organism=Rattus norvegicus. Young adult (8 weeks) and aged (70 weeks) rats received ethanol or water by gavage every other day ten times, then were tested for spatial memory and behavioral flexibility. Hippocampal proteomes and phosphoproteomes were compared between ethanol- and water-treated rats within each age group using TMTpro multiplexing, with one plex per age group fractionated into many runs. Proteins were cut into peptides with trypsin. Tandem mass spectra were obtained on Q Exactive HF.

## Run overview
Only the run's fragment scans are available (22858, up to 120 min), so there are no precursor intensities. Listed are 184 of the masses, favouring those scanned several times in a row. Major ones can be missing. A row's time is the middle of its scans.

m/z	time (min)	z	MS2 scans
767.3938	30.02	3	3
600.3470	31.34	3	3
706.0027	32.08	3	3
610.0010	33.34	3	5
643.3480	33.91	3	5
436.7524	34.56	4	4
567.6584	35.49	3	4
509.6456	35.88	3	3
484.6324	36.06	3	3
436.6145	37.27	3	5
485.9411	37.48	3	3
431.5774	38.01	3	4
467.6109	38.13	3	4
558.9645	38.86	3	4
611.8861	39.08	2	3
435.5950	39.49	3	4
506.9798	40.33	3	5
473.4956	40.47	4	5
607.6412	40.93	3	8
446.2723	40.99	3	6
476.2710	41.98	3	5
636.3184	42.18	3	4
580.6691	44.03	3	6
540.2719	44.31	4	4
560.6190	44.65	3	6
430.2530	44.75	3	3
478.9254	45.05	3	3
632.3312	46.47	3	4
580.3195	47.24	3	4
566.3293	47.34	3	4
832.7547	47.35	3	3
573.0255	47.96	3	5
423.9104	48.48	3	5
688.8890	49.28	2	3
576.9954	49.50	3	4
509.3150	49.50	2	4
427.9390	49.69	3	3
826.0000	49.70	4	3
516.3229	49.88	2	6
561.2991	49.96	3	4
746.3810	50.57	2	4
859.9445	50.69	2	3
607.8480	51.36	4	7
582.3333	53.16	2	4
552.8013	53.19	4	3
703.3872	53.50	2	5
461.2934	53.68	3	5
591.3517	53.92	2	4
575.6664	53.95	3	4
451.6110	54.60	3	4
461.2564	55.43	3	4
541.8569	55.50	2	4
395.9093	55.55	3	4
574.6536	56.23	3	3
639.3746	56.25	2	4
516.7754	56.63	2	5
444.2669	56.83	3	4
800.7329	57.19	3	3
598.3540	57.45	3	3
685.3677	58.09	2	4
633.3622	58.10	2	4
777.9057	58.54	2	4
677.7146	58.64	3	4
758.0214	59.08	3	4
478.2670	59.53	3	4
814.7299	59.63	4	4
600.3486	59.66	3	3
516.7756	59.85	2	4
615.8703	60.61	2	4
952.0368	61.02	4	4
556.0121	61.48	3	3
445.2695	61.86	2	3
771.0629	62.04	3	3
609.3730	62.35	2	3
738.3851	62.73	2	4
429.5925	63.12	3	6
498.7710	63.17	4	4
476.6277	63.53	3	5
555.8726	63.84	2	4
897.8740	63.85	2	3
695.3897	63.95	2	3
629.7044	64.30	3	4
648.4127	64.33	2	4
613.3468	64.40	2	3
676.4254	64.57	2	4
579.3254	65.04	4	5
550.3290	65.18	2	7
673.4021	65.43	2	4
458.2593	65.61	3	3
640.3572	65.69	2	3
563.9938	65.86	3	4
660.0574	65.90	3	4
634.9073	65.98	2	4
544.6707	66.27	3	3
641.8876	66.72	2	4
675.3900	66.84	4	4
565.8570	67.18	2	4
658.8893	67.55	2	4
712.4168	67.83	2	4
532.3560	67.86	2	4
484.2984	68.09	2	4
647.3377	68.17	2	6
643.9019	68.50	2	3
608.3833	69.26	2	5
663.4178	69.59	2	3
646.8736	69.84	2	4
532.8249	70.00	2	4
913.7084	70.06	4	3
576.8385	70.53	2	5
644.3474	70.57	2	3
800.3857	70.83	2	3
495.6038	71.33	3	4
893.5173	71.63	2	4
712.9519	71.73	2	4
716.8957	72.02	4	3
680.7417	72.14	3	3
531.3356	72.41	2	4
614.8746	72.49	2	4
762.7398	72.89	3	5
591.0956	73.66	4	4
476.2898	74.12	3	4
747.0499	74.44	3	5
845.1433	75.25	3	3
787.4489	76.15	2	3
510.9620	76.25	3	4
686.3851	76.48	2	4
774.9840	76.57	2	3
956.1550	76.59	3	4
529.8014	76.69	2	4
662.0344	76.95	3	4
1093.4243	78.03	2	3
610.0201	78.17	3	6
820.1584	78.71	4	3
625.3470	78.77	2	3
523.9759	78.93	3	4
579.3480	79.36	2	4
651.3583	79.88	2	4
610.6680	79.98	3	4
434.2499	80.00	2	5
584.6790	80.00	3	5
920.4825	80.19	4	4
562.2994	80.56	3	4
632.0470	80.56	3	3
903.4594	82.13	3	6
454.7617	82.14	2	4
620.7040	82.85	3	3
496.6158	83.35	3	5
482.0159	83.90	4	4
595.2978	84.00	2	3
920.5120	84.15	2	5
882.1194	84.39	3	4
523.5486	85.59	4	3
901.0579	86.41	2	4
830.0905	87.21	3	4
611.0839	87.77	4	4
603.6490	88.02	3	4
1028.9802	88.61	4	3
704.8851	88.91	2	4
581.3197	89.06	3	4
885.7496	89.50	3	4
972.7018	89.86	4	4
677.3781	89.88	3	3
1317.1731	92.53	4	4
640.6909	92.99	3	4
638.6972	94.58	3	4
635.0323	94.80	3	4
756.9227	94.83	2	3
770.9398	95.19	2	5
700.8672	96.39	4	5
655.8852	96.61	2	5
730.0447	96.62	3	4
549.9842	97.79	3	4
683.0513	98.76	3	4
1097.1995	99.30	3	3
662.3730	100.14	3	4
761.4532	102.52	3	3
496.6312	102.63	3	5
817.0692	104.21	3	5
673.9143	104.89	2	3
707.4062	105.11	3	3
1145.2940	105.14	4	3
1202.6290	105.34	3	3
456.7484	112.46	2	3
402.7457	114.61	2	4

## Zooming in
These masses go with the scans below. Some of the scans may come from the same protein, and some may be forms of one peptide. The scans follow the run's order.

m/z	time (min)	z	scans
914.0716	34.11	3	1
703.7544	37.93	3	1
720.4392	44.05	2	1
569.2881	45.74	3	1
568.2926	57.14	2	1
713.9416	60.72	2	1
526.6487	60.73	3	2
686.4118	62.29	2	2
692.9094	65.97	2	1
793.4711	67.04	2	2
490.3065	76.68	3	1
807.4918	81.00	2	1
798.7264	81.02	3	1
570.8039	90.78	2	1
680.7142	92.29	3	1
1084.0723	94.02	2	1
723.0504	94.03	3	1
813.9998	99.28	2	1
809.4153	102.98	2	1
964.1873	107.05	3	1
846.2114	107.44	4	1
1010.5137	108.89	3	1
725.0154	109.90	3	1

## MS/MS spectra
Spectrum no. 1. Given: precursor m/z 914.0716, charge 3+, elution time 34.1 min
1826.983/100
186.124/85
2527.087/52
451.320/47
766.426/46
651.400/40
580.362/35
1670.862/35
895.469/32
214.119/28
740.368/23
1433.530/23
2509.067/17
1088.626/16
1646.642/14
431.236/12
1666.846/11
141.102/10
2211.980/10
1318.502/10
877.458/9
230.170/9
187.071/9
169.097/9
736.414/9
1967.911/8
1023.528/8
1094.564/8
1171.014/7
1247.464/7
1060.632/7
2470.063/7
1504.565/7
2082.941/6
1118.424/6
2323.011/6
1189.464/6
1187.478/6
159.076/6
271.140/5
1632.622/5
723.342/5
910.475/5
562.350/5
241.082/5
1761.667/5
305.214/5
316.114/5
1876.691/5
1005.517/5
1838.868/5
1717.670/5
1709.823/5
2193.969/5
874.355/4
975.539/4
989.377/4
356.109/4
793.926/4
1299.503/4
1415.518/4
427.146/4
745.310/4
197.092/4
Ion assignments:
mz,ion
451.320,y1
580.362,y2
651.400,y3
766.426,y4
895.469,y5
1023.528,y6
1094.564,y7
1709.823,y13
1838.868,y14
1967.911,y15
2082.941,y16
2211.980,y17
1171.014,y18²⁺
2470.063,y19
2527.087,y20
214.119,b2
271.140,b3
1187.478,b10
1646.642,b15
1717.670,b16
562.350,y2-H2O
877.458,y5-H2O
1005.517,y6-H2O
2193.969,y17-H2O
2323.011,y18-H2O
2509.067,y20-H2O
197.092,b2-NH3
186.124,a2
159.076,internal SA
187.071,internal GE
316.114,internal GEE
305.214,whole tag
Possible sequences:
- NVGEEEDEERGSAEDAQEDAEK(+304.21) (0.99)

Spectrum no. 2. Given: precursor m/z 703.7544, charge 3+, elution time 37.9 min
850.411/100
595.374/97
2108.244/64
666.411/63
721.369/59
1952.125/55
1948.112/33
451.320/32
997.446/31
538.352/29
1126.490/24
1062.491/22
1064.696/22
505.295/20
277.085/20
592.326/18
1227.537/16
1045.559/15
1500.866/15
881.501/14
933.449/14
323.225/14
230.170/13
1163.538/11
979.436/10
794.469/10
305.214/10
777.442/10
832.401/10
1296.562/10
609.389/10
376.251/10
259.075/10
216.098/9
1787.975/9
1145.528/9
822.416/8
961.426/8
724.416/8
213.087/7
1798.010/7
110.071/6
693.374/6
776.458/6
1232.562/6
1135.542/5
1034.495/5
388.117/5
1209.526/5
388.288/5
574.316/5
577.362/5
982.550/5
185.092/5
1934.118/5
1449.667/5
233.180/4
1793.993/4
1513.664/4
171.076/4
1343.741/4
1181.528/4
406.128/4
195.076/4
Ion assignments:
mz,ion
451.320,y1
538.352,y2
609.389,y3
724.416,y4
1045.559,y7
1064.696,b4
1500.866,b8
110.071,immonium H
305.214,whole tag
Possible sequences:
- (+304.21)-VK(+304.21)VEPSHDASK(+304.21) (0.90)
Apparently also in the isolation window: (+304.21)-AESEEM(+15.99)ETSQAGSK(+304.21), charge 3, m/z 703.35; its peaks: b2 505.295, b3 592.326, y3 595.374, y4 666.411, b4 721.369, y5 794.469, b5 850.411, y6 881.501, y7 982.550, b6 997.446, b7 1126.490, b8 1227.537, b11 1513.664

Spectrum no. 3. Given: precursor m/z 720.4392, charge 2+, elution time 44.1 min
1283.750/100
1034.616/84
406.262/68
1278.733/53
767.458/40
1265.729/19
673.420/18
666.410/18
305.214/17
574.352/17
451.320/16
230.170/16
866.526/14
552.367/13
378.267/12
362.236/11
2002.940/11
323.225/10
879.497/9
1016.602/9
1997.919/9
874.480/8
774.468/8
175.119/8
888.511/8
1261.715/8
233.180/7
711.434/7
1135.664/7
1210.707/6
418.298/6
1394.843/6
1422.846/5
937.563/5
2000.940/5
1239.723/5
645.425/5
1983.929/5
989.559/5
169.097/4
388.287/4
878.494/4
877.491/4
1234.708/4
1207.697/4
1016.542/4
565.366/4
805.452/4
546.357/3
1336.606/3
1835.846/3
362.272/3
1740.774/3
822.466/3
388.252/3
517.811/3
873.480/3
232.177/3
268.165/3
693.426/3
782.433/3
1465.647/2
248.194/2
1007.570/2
Ion assignments:
mz,ion
451.320,y1
552.367,y2
666.410,y3
767.458,y4
866.526,y5
937.563,y6
1034.616,y7
517.811,y7²⁺
406.262,b1
574.352,b3
673.420,b4
774.468,b5
888.511,b6
989.559,b7
1016.602,y7-H2O
378.267,a1
546.357,a3
645.425,a4
711.434,parent-H2O²⁺
169.097,internal PA
268.165,internal PAV
305.214,whole tag
Possible sequences:
- (+304.21)-TPAVTNTK(+304.21) (0.99)

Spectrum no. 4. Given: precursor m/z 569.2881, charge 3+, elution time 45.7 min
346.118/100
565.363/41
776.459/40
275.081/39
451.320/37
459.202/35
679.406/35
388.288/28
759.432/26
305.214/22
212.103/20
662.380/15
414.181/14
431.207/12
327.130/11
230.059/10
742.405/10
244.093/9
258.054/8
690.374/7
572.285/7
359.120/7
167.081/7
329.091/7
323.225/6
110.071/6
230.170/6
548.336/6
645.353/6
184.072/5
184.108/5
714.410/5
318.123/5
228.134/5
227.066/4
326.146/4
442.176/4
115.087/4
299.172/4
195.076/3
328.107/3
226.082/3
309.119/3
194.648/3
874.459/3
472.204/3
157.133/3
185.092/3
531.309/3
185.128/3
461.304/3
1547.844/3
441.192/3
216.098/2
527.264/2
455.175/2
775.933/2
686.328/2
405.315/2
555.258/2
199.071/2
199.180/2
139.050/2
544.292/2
Ion assignments:
mz,ion
451.320,y1
565.363,y2
679.406,y3
776.459,y4
275.081,b2
346.118,b3
459.202,b4
572.285,b5
686.328,b6
548.336,y2-NH3
662.380,y3-NH3
759.432,y4-NH3
874.459,y5-NH3
258.054,b2-NH3
328.107,b3-H2O
329.091,b3-NH3
441.192,b4-H2O
442.176,b4-NH3
555.258,b5-NH3
318.123,a3
431.207,a4
544.292,a5
157.133,internal AI-CO
184.108,internal PN-CO
185.128,internal AI
212.103,internal PN
216.098,internal NE-CO
226.082,internal NE-H2O
228.134,internal IN
244.093,internal NE
299.172,internal NAI
326.146,internal PNN
327.130,internal DPN
359.120,internal NED
472.204,internal INED
305.214,whole tag
Possible sequences:
- C(+57.02)NAIINEDPNNK(+304.21) (0.99)

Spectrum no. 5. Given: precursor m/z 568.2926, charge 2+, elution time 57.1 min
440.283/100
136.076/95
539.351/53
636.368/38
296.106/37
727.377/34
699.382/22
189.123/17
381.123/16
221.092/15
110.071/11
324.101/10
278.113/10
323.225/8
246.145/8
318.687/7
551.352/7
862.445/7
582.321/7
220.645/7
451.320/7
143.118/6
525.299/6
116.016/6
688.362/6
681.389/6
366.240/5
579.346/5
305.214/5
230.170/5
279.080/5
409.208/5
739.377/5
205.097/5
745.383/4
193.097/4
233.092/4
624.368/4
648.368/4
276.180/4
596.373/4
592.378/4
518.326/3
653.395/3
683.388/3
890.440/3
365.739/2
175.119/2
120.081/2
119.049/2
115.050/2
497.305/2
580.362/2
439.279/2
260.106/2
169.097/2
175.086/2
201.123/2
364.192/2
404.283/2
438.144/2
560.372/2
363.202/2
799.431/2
Ion assignments:
mz,ion
189.123,y2
246.145,y3
409.208,y4
727.377,b3
890.440,b4
440.283,a1
539.351,a2
699.382,a3
862.445,a4
115.050,internal GG
193.097,internal YG-CO
221.092,internal YG
260.106,internal VC(+57.02)
278.113,internal YGG
296.106,internal C(+57.02)Y-CO
324.101,internal C(+57.02)Y
381.123,internal C(+57.02)YG
438.144,internal C(+57.02)YGG
136.076,immonium Y
305.214,whole tag
Possible sequences:
- (+304.21)-YVC(+57.02)YGGL (0.75)
- anything else (0.25)

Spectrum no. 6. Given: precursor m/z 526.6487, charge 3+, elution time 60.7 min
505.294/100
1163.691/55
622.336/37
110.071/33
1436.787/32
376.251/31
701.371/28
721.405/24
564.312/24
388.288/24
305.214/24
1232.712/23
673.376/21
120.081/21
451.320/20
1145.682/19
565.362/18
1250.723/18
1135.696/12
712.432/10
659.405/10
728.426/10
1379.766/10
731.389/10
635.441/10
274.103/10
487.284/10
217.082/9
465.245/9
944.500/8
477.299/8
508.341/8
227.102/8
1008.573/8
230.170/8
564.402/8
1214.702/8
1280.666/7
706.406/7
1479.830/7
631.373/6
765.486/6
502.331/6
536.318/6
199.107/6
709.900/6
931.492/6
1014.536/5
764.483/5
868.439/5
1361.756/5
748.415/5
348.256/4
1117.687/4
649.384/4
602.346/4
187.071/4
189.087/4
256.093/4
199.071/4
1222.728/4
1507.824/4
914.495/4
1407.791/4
Ion assignments:
mz,ion
451.320,y1
564.402,y2
635.441,y3
764.483,y4
465.245,b1
564.312,b2
701.371,b3
1014.536,b6
536.318,a2
673.376,a3
110.071,immonium H
305.214,whole tag
Possible sequences:
- (+304.21)-C(+57.02)VHLEALK(+304.21) (0.99)

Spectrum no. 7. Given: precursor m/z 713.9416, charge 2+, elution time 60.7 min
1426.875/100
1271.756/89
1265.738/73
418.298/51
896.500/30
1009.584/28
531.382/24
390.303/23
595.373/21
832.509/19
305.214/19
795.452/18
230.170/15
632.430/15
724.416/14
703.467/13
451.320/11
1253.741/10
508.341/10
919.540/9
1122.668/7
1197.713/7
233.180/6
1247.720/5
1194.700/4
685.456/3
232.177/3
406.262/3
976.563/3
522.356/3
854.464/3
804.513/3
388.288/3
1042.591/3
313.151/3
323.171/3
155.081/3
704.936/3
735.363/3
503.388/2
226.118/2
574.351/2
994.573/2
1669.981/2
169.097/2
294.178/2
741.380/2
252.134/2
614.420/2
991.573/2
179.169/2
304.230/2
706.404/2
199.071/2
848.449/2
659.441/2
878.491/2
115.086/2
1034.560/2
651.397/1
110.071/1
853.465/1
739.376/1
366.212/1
Ion assignments:
mz,ion
451.320,y1
508.341,y2
595.373,y3
724.416,y4
795.452,y5
896.500,y6
1009.584,y7
418.298,b1
531.382,b2
632.430,b3
703.467,b4
832.509,b5
919.540,b6
976.563,b7
706.404,y4-H2O
878.491,y6-H2O
991.573,y7-H2O
614.420,b3-H2O
685.456,b4-H2O
390.303,a1
503.388,a2
804.513,a5
704.936,parent-H2O²⁺
1426.875,parent
305.214,whole tag
Possible sequences:
- (+304.21)-IITAESGK(+304.21) (0.99)

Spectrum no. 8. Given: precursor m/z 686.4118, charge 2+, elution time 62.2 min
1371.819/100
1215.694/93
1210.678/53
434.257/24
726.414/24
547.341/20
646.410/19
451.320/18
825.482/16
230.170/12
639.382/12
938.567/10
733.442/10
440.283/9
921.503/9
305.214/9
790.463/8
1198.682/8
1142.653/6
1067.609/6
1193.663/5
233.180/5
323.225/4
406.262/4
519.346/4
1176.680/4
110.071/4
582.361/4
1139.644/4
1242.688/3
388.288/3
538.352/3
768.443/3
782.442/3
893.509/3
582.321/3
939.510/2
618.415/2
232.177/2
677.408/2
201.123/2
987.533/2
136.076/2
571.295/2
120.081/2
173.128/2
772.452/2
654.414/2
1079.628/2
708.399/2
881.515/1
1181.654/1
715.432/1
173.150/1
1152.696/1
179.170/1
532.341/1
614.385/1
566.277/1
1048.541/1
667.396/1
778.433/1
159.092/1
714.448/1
Ion assignments:
mz,ion
451.320,y1
582.361,y2
639.382,y3
726.414,y4
825.482,y5
938.567,y6
434.257,b1
547.341,b2
646.410,b3
733.442,b4
790.463,b5
921.503,b6
708.399,y4-H2O
715.432,b4-H2O
772.452,b5-H2O
406.262,a1
519.346,a2
618.415,a3
893.509,a6
677.408,parent-H2O²⁺
1371.819,parent
305.214,whole tag
Possible sequences:
- (+304.21)-EIVSGMK(+304.21) (0.99)

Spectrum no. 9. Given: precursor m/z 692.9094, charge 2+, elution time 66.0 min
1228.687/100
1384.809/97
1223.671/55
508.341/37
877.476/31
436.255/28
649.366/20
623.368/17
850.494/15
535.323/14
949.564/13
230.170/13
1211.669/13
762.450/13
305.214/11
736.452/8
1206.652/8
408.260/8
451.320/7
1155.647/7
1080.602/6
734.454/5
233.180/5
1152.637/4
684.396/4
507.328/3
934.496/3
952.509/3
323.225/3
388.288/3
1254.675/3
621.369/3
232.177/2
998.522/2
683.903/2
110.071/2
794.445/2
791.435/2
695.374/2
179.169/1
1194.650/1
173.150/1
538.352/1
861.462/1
Ion assignments:
mz,ion
451.320,y1
508.341,y2
623.368,y3
736.452,y4
850.494,y5
949.564,y6
436.255,b1
535.323,b2
649.366,b3
762.450,b4
877.476,b5
934.496,b6
408.260,a1
507.328,a2
621.369,a3
734.454,a4
683.903,parent-H2O²⁺
684.396,parent-NH3²⁺
1384.809,parent
305.214,whole tag
Possible sequences:
- (+304.21)-MVNIDGK(+304.21) (0.99)

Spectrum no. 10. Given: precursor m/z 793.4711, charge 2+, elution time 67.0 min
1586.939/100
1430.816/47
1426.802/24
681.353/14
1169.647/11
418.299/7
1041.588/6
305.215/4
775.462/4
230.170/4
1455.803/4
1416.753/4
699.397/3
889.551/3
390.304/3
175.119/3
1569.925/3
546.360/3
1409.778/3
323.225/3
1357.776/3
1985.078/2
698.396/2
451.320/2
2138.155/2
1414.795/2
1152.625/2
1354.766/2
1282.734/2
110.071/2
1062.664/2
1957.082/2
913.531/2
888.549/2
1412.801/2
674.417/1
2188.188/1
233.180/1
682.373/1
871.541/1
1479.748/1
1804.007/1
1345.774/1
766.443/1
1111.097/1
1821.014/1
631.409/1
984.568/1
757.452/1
Ion assignments:
mz,ion
175.119,y1
698.396,y6
418.299,b1
546.360,b2
674.417,b4
775.462,b5
888.549,b6
757.452,b5-H2O
390.304,a1
305.215,whole tag
Possible sequences:
- (+304.21)-IQGATIPINQAR (0.85)
- anything else (0.15)

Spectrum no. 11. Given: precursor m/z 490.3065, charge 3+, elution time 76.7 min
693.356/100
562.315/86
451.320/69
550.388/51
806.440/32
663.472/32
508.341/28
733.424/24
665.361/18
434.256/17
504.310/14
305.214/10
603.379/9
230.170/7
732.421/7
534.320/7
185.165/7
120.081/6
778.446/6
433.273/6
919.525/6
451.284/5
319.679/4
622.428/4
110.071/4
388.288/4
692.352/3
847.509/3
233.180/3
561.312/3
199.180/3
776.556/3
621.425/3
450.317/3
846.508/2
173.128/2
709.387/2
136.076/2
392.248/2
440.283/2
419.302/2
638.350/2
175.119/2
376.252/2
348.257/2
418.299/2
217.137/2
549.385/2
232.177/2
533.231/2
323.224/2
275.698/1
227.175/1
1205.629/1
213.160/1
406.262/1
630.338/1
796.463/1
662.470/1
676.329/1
Ion assignments:
mz,ion
451.320,y1
550.388,y2
275.698,y2²⁺
663.472,y3
776.556,y4
434.256,b1
562.315,b2
693.356,b3
806.440,b4
919.525,b5
676.329,b3-NH3
406.262,a1
534.320,a2
665.361,a3
778.446,a4
185.165,internal LV-CO
199.180,internal IL-CO
213.160,internal LV
227.175,internal IL
305.214,whole tag
Possible sequences:
- (+304.21)-EQMILVK(+304.21) (0.99)

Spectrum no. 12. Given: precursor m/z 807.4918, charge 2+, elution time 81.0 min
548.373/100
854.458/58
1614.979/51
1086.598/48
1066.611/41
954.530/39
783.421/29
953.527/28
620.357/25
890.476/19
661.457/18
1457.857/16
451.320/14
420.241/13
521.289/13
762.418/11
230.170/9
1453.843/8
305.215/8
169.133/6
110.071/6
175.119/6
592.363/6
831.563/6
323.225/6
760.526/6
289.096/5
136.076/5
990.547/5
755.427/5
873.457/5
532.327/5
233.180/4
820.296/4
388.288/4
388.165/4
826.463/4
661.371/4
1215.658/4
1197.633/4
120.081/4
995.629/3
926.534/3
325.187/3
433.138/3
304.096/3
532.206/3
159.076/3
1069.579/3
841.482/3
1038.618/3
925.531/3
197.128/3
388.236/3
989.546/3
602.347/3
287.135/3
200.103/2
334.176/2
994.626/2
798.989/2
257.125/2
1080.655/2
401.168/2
Ion assignments:
mz,ion
451.320,y1
548.373,y2
661.457,y3
760.526,y4
831.563,y5
994.626,y6
420.241,b1
521.289,b2
620.357,b3
783.421,b4
854.458,b5
953.527,b6
1066.611,b7
602.347,b3-H2O
592.363,a3
755.427,a4
826.463,a5
925.531,a6
1038.618,a7
334.176,internal VYA
136.076,immonium Y
305.215,whole tag
Possible sequences:
- (+304.21)-DTVYAVIPK(+304.21) (0.99)

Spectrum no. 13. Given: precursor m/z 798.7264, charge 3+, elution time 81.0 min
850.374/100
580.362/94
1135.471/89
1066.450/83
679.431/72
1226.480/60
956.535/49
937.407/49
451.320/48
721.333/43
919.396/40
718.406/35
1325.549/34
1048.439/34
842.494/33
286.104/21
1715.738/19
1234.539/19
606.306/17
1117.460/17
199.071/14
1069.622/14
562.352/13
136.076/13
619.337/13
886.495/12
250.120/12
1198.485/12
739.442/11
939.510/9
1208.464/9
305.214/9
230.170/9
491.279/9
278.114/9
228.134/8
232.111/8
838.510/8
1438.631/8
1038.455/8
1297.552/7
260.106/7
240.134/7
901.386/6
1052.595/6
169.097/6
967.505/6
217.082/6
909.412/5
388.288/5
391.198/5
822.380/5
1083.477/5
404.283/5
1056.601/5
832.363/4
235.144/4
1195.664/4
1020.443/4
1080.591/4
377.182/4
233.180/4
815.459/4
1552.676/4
Ion assignments:
mz,ion
451.320,y1
580.362,y2
679.431,y3
842.494,y4
956.535,y5
1069.622,y6
491.279,b2
606.306,b3
721.333,b4
850.374,b5
937.407,b6
1066.450,b7
1226.480,b8
1325.549,b9
1438.631,b10
1552.676,b11
1715.738,b12
562.352,y2-H2O
939.510,y5-NH3
1052.595,y6-NH3
832.363,b5-H2O
919.396,b6-H2O
1048.439,b7-H2O
1208.464,b8-H2O
822.380,a5
909.412,a6
1038.455,a7
1198.485,a8
1297.552,a9
199.071,internal ES-H2O
217.082,internal ES
228.134,internal IN
232.111,internal C(+57.02)V-CO
250.120,internal NY-CO
260.106,internal C(+57.02)V
278.114,internal NY
377.182,internal NYV
391.198,internal INY
136.076,immonium Y
305.214,whole tag
Possible sequences:
- (+304.21)-GEDDESEC(+57.02)VINYVEK(+304.21) (0.99)

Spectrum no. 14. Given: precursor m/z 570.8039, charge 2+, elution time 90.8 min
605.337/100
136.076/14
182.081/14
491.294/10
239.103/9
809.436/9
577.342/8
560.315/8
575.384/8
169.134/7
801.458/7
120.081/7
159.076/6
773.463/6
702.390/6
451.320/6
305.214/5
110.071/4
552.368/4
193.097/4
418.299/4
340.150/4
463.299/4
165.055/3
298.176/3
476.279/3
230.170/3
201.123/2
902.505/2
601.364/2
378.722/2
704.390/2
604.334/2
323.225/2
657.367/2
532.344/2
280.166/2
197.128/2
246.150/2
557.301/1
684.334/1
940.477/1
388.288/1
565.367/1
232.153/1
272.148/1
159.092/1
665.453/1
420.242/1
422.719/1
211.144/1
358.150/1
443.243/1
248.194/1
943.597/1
Ion assignments:
mz,ion
182.081,y1
239.103,y2
340.150,y3
491.294,b1
605.337,b2
702.390,b3
801.458,b4
902.505,b5
463.299,a1
577.342,a2
773.463,a4
159.076,internal TG
169.134,internal PV-CO
197.128,internal PV
201.123,internal VT
280.166,internal PVT-H2O
298.176,internal PVT
136.076,immonium Y
159.092,immonium W
305.214,whole tag
Possible sequences:
- (+304.21)-WNPVTGY (0.98)

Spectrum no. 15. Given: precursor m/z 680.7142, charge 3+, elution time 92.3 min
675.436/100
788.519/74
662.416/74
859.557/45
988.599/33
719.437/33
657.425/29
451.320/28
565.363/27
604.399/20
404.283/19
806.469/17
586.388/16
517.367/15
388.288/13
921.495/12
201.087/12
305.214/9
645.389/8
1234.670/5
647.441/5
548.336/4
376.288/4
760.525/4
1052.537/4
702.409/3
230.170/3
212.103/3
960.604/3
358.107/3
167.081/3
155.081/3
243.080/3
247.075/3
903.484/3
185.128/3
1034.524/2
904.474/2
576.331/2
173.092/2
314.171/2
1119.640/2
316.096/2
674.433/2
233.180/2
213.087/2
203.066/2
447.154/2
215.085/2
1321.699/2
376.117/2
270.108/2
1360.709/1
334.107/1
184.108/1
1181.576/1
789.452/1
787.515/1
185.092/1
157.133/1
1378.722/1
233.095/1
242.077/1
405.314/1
Ion assignments:
mz,ion
451.320,y1
565.363,y2
662.416,y3
719.437,y4
806.469,y5
921.495,y6
1052.537,y7
1181.576,y8
404.283,b1
517.367,b2
604.399,b3
675.436,b4
788.519,b5
859.557,b6
988.599,b7
1119.640,b8
1234.670,b9
1321.699,b10
1378.722,b11
548.336,y2-NH3
645.389,y3-NH3
702.409,y4-NH3
903.484,y6-H2O
904.474,y6-NH3
1034.524,y7-H2O
586.388,b3-H2O
657.425,b4-H2O
1360.709,b11-H2O
376.288,a1
647.441,a4
760.525,a5
960.604,a7
155.081,internal GP
157.133,internal AL-CO
173.092,internal AE-CO
184.108,internal PN-CO
185.128,internal AL
201.087,internal AE
203.066,internal DS
212.103,internal PN
247.075,internal MD
314.171,internal LAE
316.096,internal MDS-H2O
334.107,internal MDS
358.107,internal EMD-H2O
376.117,internal EMD
447.154,internal AEMD
305.214,whole tag
Possible sequences:
- (+304.21)-VISALAEMDSGPNK(+304.21) (0.99)

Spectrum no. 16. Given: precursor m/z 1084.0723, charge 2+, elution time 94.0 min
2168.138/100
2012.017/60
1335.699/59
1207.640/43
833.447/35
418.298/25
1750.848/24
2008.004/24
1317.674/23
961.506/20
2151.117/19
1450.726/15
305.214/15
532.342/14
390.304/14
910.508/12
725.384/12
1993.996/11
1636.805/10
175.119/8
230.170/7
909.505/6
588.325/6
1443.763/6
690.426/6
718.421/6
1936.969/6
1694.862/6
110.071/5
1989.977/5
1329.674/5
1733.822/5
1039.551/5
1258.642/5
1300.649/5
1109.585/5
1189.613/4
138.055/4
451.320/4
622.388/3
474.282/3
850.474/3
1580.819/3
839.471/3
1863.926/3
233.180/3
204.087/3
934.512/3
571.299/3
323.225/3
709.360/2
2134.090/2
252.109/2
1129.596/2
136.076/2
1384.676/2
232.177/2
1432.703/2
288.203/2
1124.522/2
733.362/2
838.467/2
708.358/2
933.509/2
Ion assignments:
mz,ion
175.119,y1
288.203,y2
474.282,y3
588.325,y4
725.384,y5
838.467,y6
909.505,y7
1109.585,y9
418.298,b1
532.342,b2
718.421,b3
833.447,b4
961.506,b5
1129.596,b7
1258.642,b8
1329.674,b9
571.299,y4-NH3
708.358,y5-NH3
1189.613,y10-NH3
1317.674,y11-NH3
1432.703,y12-NH3
390.304,a1
690.426,a3
933.509,a5
110.071,immonium H
305.214,whole tag
Possible sequences:
- (+304.21)-INWDQPAEAIHNWIR (0.99)

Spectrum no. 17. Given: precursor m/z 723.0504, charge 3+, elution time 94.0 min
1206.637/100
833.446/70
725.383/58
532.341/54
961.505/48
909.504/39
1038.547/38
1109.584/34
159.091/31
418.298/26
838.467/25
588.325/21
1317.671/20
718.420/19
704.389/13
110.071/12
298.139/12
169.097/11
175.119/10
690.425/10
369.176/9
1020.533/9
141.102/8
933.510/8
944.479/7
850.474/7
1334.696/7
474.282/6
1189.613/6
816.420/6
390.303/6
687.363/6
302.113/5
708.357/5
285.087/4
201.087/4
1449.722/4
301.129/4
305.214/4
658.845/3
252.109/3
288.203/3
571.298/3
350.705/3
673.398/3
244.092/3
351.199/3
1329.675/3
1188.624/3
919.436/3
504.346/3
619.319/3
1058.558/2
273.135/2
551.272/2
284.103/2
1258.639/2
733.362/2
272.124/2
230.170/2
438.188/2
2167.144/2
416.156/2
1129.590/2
The same neutral mass as scan 16, in a different charge state and at about the same time. Recurring here: scan 16's y1, y2, y3, y4, y5, y6, y7 and y9.
Ion assignments:
mz,ion
175.119,y1
288.203,y2
474.282,y3
588.325,y4
725.383,y5
838.467,y6
909.504,y7
1038.547,y8
1109.584,y9
1206.637,y10
1334.696,y11
1449.722,y12
418.298,b1
532.341,b2
718.420,b3
833.446,b4
961.505,b5
1058.558,b6
1129.590,b7
1258.639,b8
1329.675,b9
571.298,y4-NH3
708.357,y5-NH3
1020.533,y8-H2O
1188.624,y10-H2O
1189.613,y10-NH3
1317.671,y11-NH3
658.845,y11-H2O²⁺
816.420,b4-NH3
944.479,b5-NH3
390.303,a1
504.346,a2
690.425,a3
933.510,a5
2167.144,parent
141.102,internal PA-CO
169.097,internal PA
201.087,internal AE
244.092,internal DQ
252.109,internal HN
272.124,internal AEA
273.135,internal NW-CO
298.139,internal PAE
301.129,internal NW
302.113,internal WD
369.176,internal PAEA
416.156,internal NWD
438.188,internal HNW
551.272,internal IHNW
619.319,internal PAEAIH
110.071,immonium H
159.091,immonium W
305.214,whole tag
Possible sequences:
- (+304.21)-INWDQPAEAIHNWIR (0.99)

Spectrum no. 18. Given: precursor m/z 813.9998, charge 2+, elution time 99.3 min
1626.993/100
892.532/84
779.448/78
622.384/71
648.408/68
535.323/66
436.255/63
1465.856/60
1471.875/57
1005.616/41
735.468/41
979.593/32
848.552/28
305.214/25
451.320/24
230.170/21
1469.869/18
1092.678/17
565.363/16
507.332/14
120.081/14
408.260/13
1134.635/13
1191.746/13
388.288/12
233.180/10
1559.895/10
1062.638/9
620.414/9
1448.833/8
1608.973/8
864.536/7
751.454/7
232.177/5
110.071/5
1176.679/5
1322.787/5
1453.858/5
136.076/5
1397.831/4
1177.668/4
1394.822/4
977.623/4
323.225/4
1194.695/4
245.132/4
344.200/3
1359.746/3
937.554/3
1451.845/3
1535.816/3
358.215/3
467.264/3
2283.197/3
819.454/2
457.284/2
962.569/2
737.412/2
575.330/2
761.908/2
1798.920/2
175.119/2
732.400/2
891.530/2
Ion assignments:
mz,ion
451.320,y1
565.363,y2
622.384,y3
735.468,y4
848.552,y5
979.593,y6
1092.678,y7
1191.746,y8
436.255,b1
535.323,b2
648.408,b3
779.448,b4
892.532,b5
1005.616,b6
1062.638,b7
1176.679,b8
962.569,y6-NH3
408.260,a1
507.332,a2
620.414,a3
751.454,a4
864.536,a5
977.623,a6
1626.993,parent
245.132,internal IM
344.200,internal VIM
358.215,internal IML
457.284,internal VIML
305.214,whole tag
Possible sequences:
- (+304.21)-MVIMLIGNK(+304.21) (0.99)

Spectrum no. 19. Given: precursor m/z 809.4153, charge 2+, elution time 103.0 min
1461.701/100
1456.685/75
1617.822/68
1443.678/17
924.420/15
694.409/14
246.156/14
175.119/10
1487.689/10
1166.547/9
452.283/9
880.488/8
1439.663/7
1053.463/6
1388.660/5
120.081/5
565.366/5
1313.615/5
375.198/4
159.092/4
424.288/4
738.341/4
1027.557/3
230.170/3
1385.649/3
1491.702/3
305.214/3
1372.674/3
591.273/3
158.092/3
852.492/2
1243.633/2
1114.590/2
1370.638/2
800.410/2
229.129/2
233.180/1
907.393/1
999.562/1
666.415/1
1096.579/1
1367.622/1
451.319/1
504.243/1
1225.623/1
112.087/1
Ion assignments:
mz,ion
175.119,y1
246.156,y2
375.198,y3
504.243,y4
591.273,y5
738.341,y6
924.420,y7
1053.463,y8
1166.547,y9
452.283,b1
565.366,b2
694.409,b3
880.488,b4
1027.557,b5
1114.590,b6
1243.633,b7
1372.674,b8
158.092,y1-NH3
229.129,y2-NH3
907.393,y7-NH3
1096.579,b6-H2O
1225.623,b7-H2O
424.288,a1
666.415,a3
852.492,a4
999.562,a5
800.410,parent-H2O²⁺
1617.822,parent
112.087,immonium R-NH3
120.081,immonium F
159.092,immonium W
305.214,whole tag
Possible sequences:
- (+304.21)-FLEWFSEEAR (0.99)

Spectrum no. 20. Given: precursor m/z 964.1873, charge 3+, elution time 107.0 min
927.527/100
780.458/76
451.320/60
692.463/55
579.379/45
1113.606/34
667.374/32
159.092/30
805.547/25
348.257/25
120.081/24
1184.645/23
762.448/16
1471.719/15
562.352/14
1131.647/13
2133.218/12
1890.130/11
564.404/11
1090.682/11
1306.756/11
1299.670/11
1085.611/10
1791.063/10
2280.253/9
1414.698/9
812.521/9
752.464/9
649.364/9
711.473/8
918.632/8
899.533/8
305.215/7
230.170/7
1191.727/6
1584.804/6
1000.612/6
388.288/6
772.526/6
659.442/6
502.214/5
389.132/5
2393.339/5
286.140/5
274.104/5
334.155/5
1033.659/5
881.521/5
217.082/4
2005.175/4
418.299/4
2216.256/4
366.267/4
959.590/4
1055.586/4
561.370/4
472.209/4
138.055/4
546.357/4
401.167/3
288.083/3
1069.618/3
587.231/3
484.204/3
Ion assignments:
mz,ion
451.320,y1
579.379,y2
692.463,y3
805.547,y4
918.632,y5
1033.659,y6
1090.682,y7
1191.727,y8
1306.756,y9
667.374,b4
780.458,b5
927.527,b6
1113.606,b7
1184.645,b8
1299.670,b9
1414.698,b10
1471.719,b11
1584.804,b12
561.370,y2-H2O
562.352,y2-NH3
649.364,b4-H2O
762.448,b5-H2O
752.464,a5
899.533,a6
1085.611,a7
217.082,internal DT
274.104,internal DTG
286.140,internal DGL
288.083,internal DDG
334.155,internal FW
389.132,internal DTGD
401.167,internal DDGL
120.081,immonium F
159.092,immonium W
305.215,whole tag
Possible sequences:
- (+304.21)-GGFTIFWADDGLDTGDLLLQK(+304.21) (0.99)

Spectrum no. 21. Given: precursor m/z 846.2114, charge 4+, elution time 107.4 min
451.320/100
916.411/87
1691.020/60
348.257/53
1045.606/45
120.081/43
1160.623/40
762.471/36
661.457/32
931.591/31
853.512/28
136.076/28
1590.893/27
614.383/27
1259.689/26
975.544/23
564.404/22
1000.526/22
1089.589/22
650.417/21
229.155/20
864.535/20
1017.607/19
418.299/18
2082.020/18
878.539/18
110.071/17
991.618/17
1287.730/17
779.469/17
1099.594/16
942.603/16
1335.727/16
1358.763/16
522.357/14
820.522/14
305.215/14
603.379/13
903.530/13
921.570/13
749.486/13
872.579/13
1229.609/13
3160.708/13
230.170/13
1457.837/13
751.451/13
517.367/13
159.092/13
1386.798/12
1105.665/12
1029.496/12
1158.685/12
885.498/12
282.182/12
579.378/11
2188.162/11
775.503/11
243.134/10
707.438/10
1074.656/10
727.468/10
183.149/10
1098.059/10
Ion assignments:
mz,ion
916.411,y9
1029.496,y10
1229.609,y12
418.299,b1
517.367,b2
762.471,b5
1045.606,b7
1158.685,b8
1287.730,b9
1386.798,b10
1457.837,b11
1017.607,a7
282.182,internal API
159.092,immonium W
305.215,whole tag
Possible sequences:
- (+304.21)-LVTSGPWLEVAPIALSDVSIIPESADANGR (0.90)

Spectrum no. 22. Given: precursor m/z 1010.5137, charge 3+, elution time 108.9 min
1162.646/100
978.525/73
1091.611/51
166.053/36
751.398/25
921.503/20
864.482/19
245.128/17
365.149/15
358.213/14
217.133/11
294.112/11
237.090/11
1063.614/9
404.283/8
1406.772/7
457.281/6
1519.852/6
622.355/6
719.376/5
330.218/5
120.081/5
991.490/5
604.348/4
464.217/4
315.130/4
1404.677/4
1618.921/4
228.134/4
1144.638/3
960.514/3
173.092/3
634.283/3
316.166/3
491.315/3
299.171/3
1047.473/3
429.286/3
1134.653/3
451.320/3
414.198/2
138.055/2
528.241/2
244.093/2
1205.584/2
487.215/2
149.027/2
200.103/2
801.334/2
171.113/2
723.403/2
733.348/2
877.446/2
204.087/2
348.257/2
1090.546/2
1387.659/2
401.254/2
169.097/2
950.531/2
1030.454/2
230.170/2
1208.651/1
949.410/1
Ion assignments:
mz,ion
166.053,y1
237.090,y2
294.112,y3
365.149,y4
464.217,y5
404.283,b1
491.315,b2
622.355,b3
751.398,b4
864.482,b5
921.503,b6
978.525,b7
1091.611,b8
1162.646,b9
1406.772,b11
1519.852,b12
1618.921,b13
173.092,y2-CH4SO
604.348,b3-H2O
960.514,b7-H2O
1144.638,b9-H2O
723.403,a4
950.531,a7
1063.614,a8
1134.653,a9
169.097,internal AP
171.113,internal LG
200.103,internal QA
217.133,internal PF-CO
228.134,internal LGG
244.093,internal DQ
245.128,internal PF
299.171,internal QAV
315.130,internal DQA
316.166,internal APF
358.213,internal PFI
414.198,internal VDQA
457.281,internal PFIV
719.376,internal PFIVFD
120.081,immonium F
Possible sequences:
- (+304.21)-VSMELGGLAPFIVFDSANVDQAVAGAM(+15.99) (0.99)

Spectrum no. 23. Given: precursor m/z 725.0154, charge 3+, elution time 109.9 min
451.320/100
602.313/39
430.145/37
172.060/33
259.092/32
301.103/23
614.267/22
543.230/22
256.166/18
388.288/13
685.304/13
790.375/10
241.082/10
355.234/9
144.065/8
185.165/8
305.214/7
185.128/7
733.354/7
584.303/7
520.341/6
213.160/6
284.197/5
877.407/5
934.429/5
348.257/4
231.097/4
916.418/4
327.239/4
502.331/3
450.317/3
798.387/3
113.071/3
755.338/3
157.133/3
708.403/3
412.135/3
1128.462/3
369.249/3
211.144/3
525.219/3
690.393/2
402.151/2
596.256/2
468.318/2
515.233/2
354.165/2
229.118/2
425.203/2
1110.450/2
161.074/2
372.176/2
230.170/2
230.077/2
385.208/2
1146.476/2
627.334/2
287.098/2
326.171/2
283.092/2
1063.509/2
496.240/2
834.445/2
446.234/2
Ion assignments: nothing assigned
Possible sequences: no reliable match

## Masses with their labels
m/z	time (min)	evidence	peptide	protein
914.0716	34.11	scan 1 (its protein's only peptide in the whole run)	NVGEEEDEERGSAEDAQEDAEK(+304.21)	Clec16a (rests on one peptide)
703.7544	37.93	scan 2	(+304.21)-VK(+304.21)VEPSHDASK(+304.21)	Flna
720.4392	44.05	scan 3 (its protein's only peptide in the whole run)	(+304.21)-TPAVTNTK(+304.21)	Mapk1ip1l (rests on one peptide)
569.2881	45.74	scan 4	C(+57.02)NAIINEDPNNK(+304.21)	Kif1a
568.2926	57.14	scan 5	(+304.21)-YVC(+57.02)YGGL (uncertain)	Aldh5a1, if the peptide is right
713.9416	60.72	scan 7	(+304.21)-IITAESGK(+304.21)	Aldh5a1
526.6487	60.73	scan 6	(+304.21)-C(+57.02)VHLEALK(+304.21)	Cog7
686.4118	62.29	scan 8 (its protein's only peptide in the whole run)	(+304.21)-EIVSGMK(+304.21)	Arhgdia (rests on one peptide)
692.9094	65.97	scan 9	(+304.21)-MVNIDGK(+304.21)	Rab2b
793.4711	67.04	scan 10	(+304.21)-IQGATIPINQAR	Aldh1l1
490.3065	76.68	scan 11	(+304.21)-EQMILVK(+304.21)	Cog7
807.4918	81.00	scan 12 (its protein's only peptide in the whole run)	(+304.21)-DTVYAVIPK(+304.21)	Atpaf1 (rests on one peptide)
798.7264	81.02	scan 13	(+304.21)-GEDDESEC(+57.02)VINYVEK(+304.21)	Aldh1l1
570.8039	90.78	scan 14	(+304.21)-WNPVTGY	Tecpr1
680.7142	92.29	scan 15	(+304.21)-VISALAEMDSGPNK(+304.21)	Kif1a
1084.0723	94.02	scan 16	(+304.21)-INWDQPAEAIHNWIR	Aldh1l1
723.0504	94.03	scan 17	(+304.21)-INWDQPAEAIHNWIR	Aldh1l1
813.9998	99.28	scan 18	(+304.21)-MVIMLIGNK(+304.21)	Rab2b
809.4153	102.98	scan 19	(+304.21)-FLEWFSEEAR	Aldh5a1
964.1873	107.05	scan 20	(+304.21)-GGFTIFWADDGLDTGDLLLQK(+304.21)	Aldh1l1
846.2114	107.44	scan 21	(+304.21)-LVTSGPWLEVAPIALSDVSIIPESADANGR	Tecpr1
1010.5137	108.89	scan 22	(+304.21)-VSMELGGLAPFIVFDSANVDQAVAGAM(+15.99)	Aldh5a1
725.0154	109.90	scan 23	unknown	-

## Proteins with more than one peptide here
- Scans 4 and 15: 2 peptides of Kinesin-like protein KIF1A (Kif1a, F1M4A4). These scans cover residues 281-294 and 356-367 of its 1707 residues.
- Scans 6 and 11: 2 peptides of Conserved oligomeric Golgi complex subunit 7 (Cog7, Q3T1G7). These scans cover residues 85-91 and 174-181 of its 770 residues.
- Scans 7, 19 and 22: 3 peptides of Succinate-semialdehyde dehydrogenase, mitochondrial (Aldh5a1, P51650). These scans cover residues 129-136, 151-160 and 291-317 of its 523 residues. Scan 5 may belong here too.
- Scans 9 and 18: 2 peptides of RAB2B, member RAS oncogene family (Rab2b, A0A8I6G3N4). These scans cover residues 47-53 and 122-130 of its 225 residues.
- Scans 10, 13, 16, 17 and 20: 4 peptides of Cytosolic 10-formyltetrahydrofolate dehydrogenase (Aldh1l1, P28037). These scans cover residues 130-150, 211-225, 397-411 and 540-551 of its 902 residues.
- Scans 14 and 21: 2 peptides of Tectonin beta-propeller repeat-containing protein 1 (Tecpr1, Q3ZBA0). These scans cover residues 834-840 and 925-954 of its 1166 residues.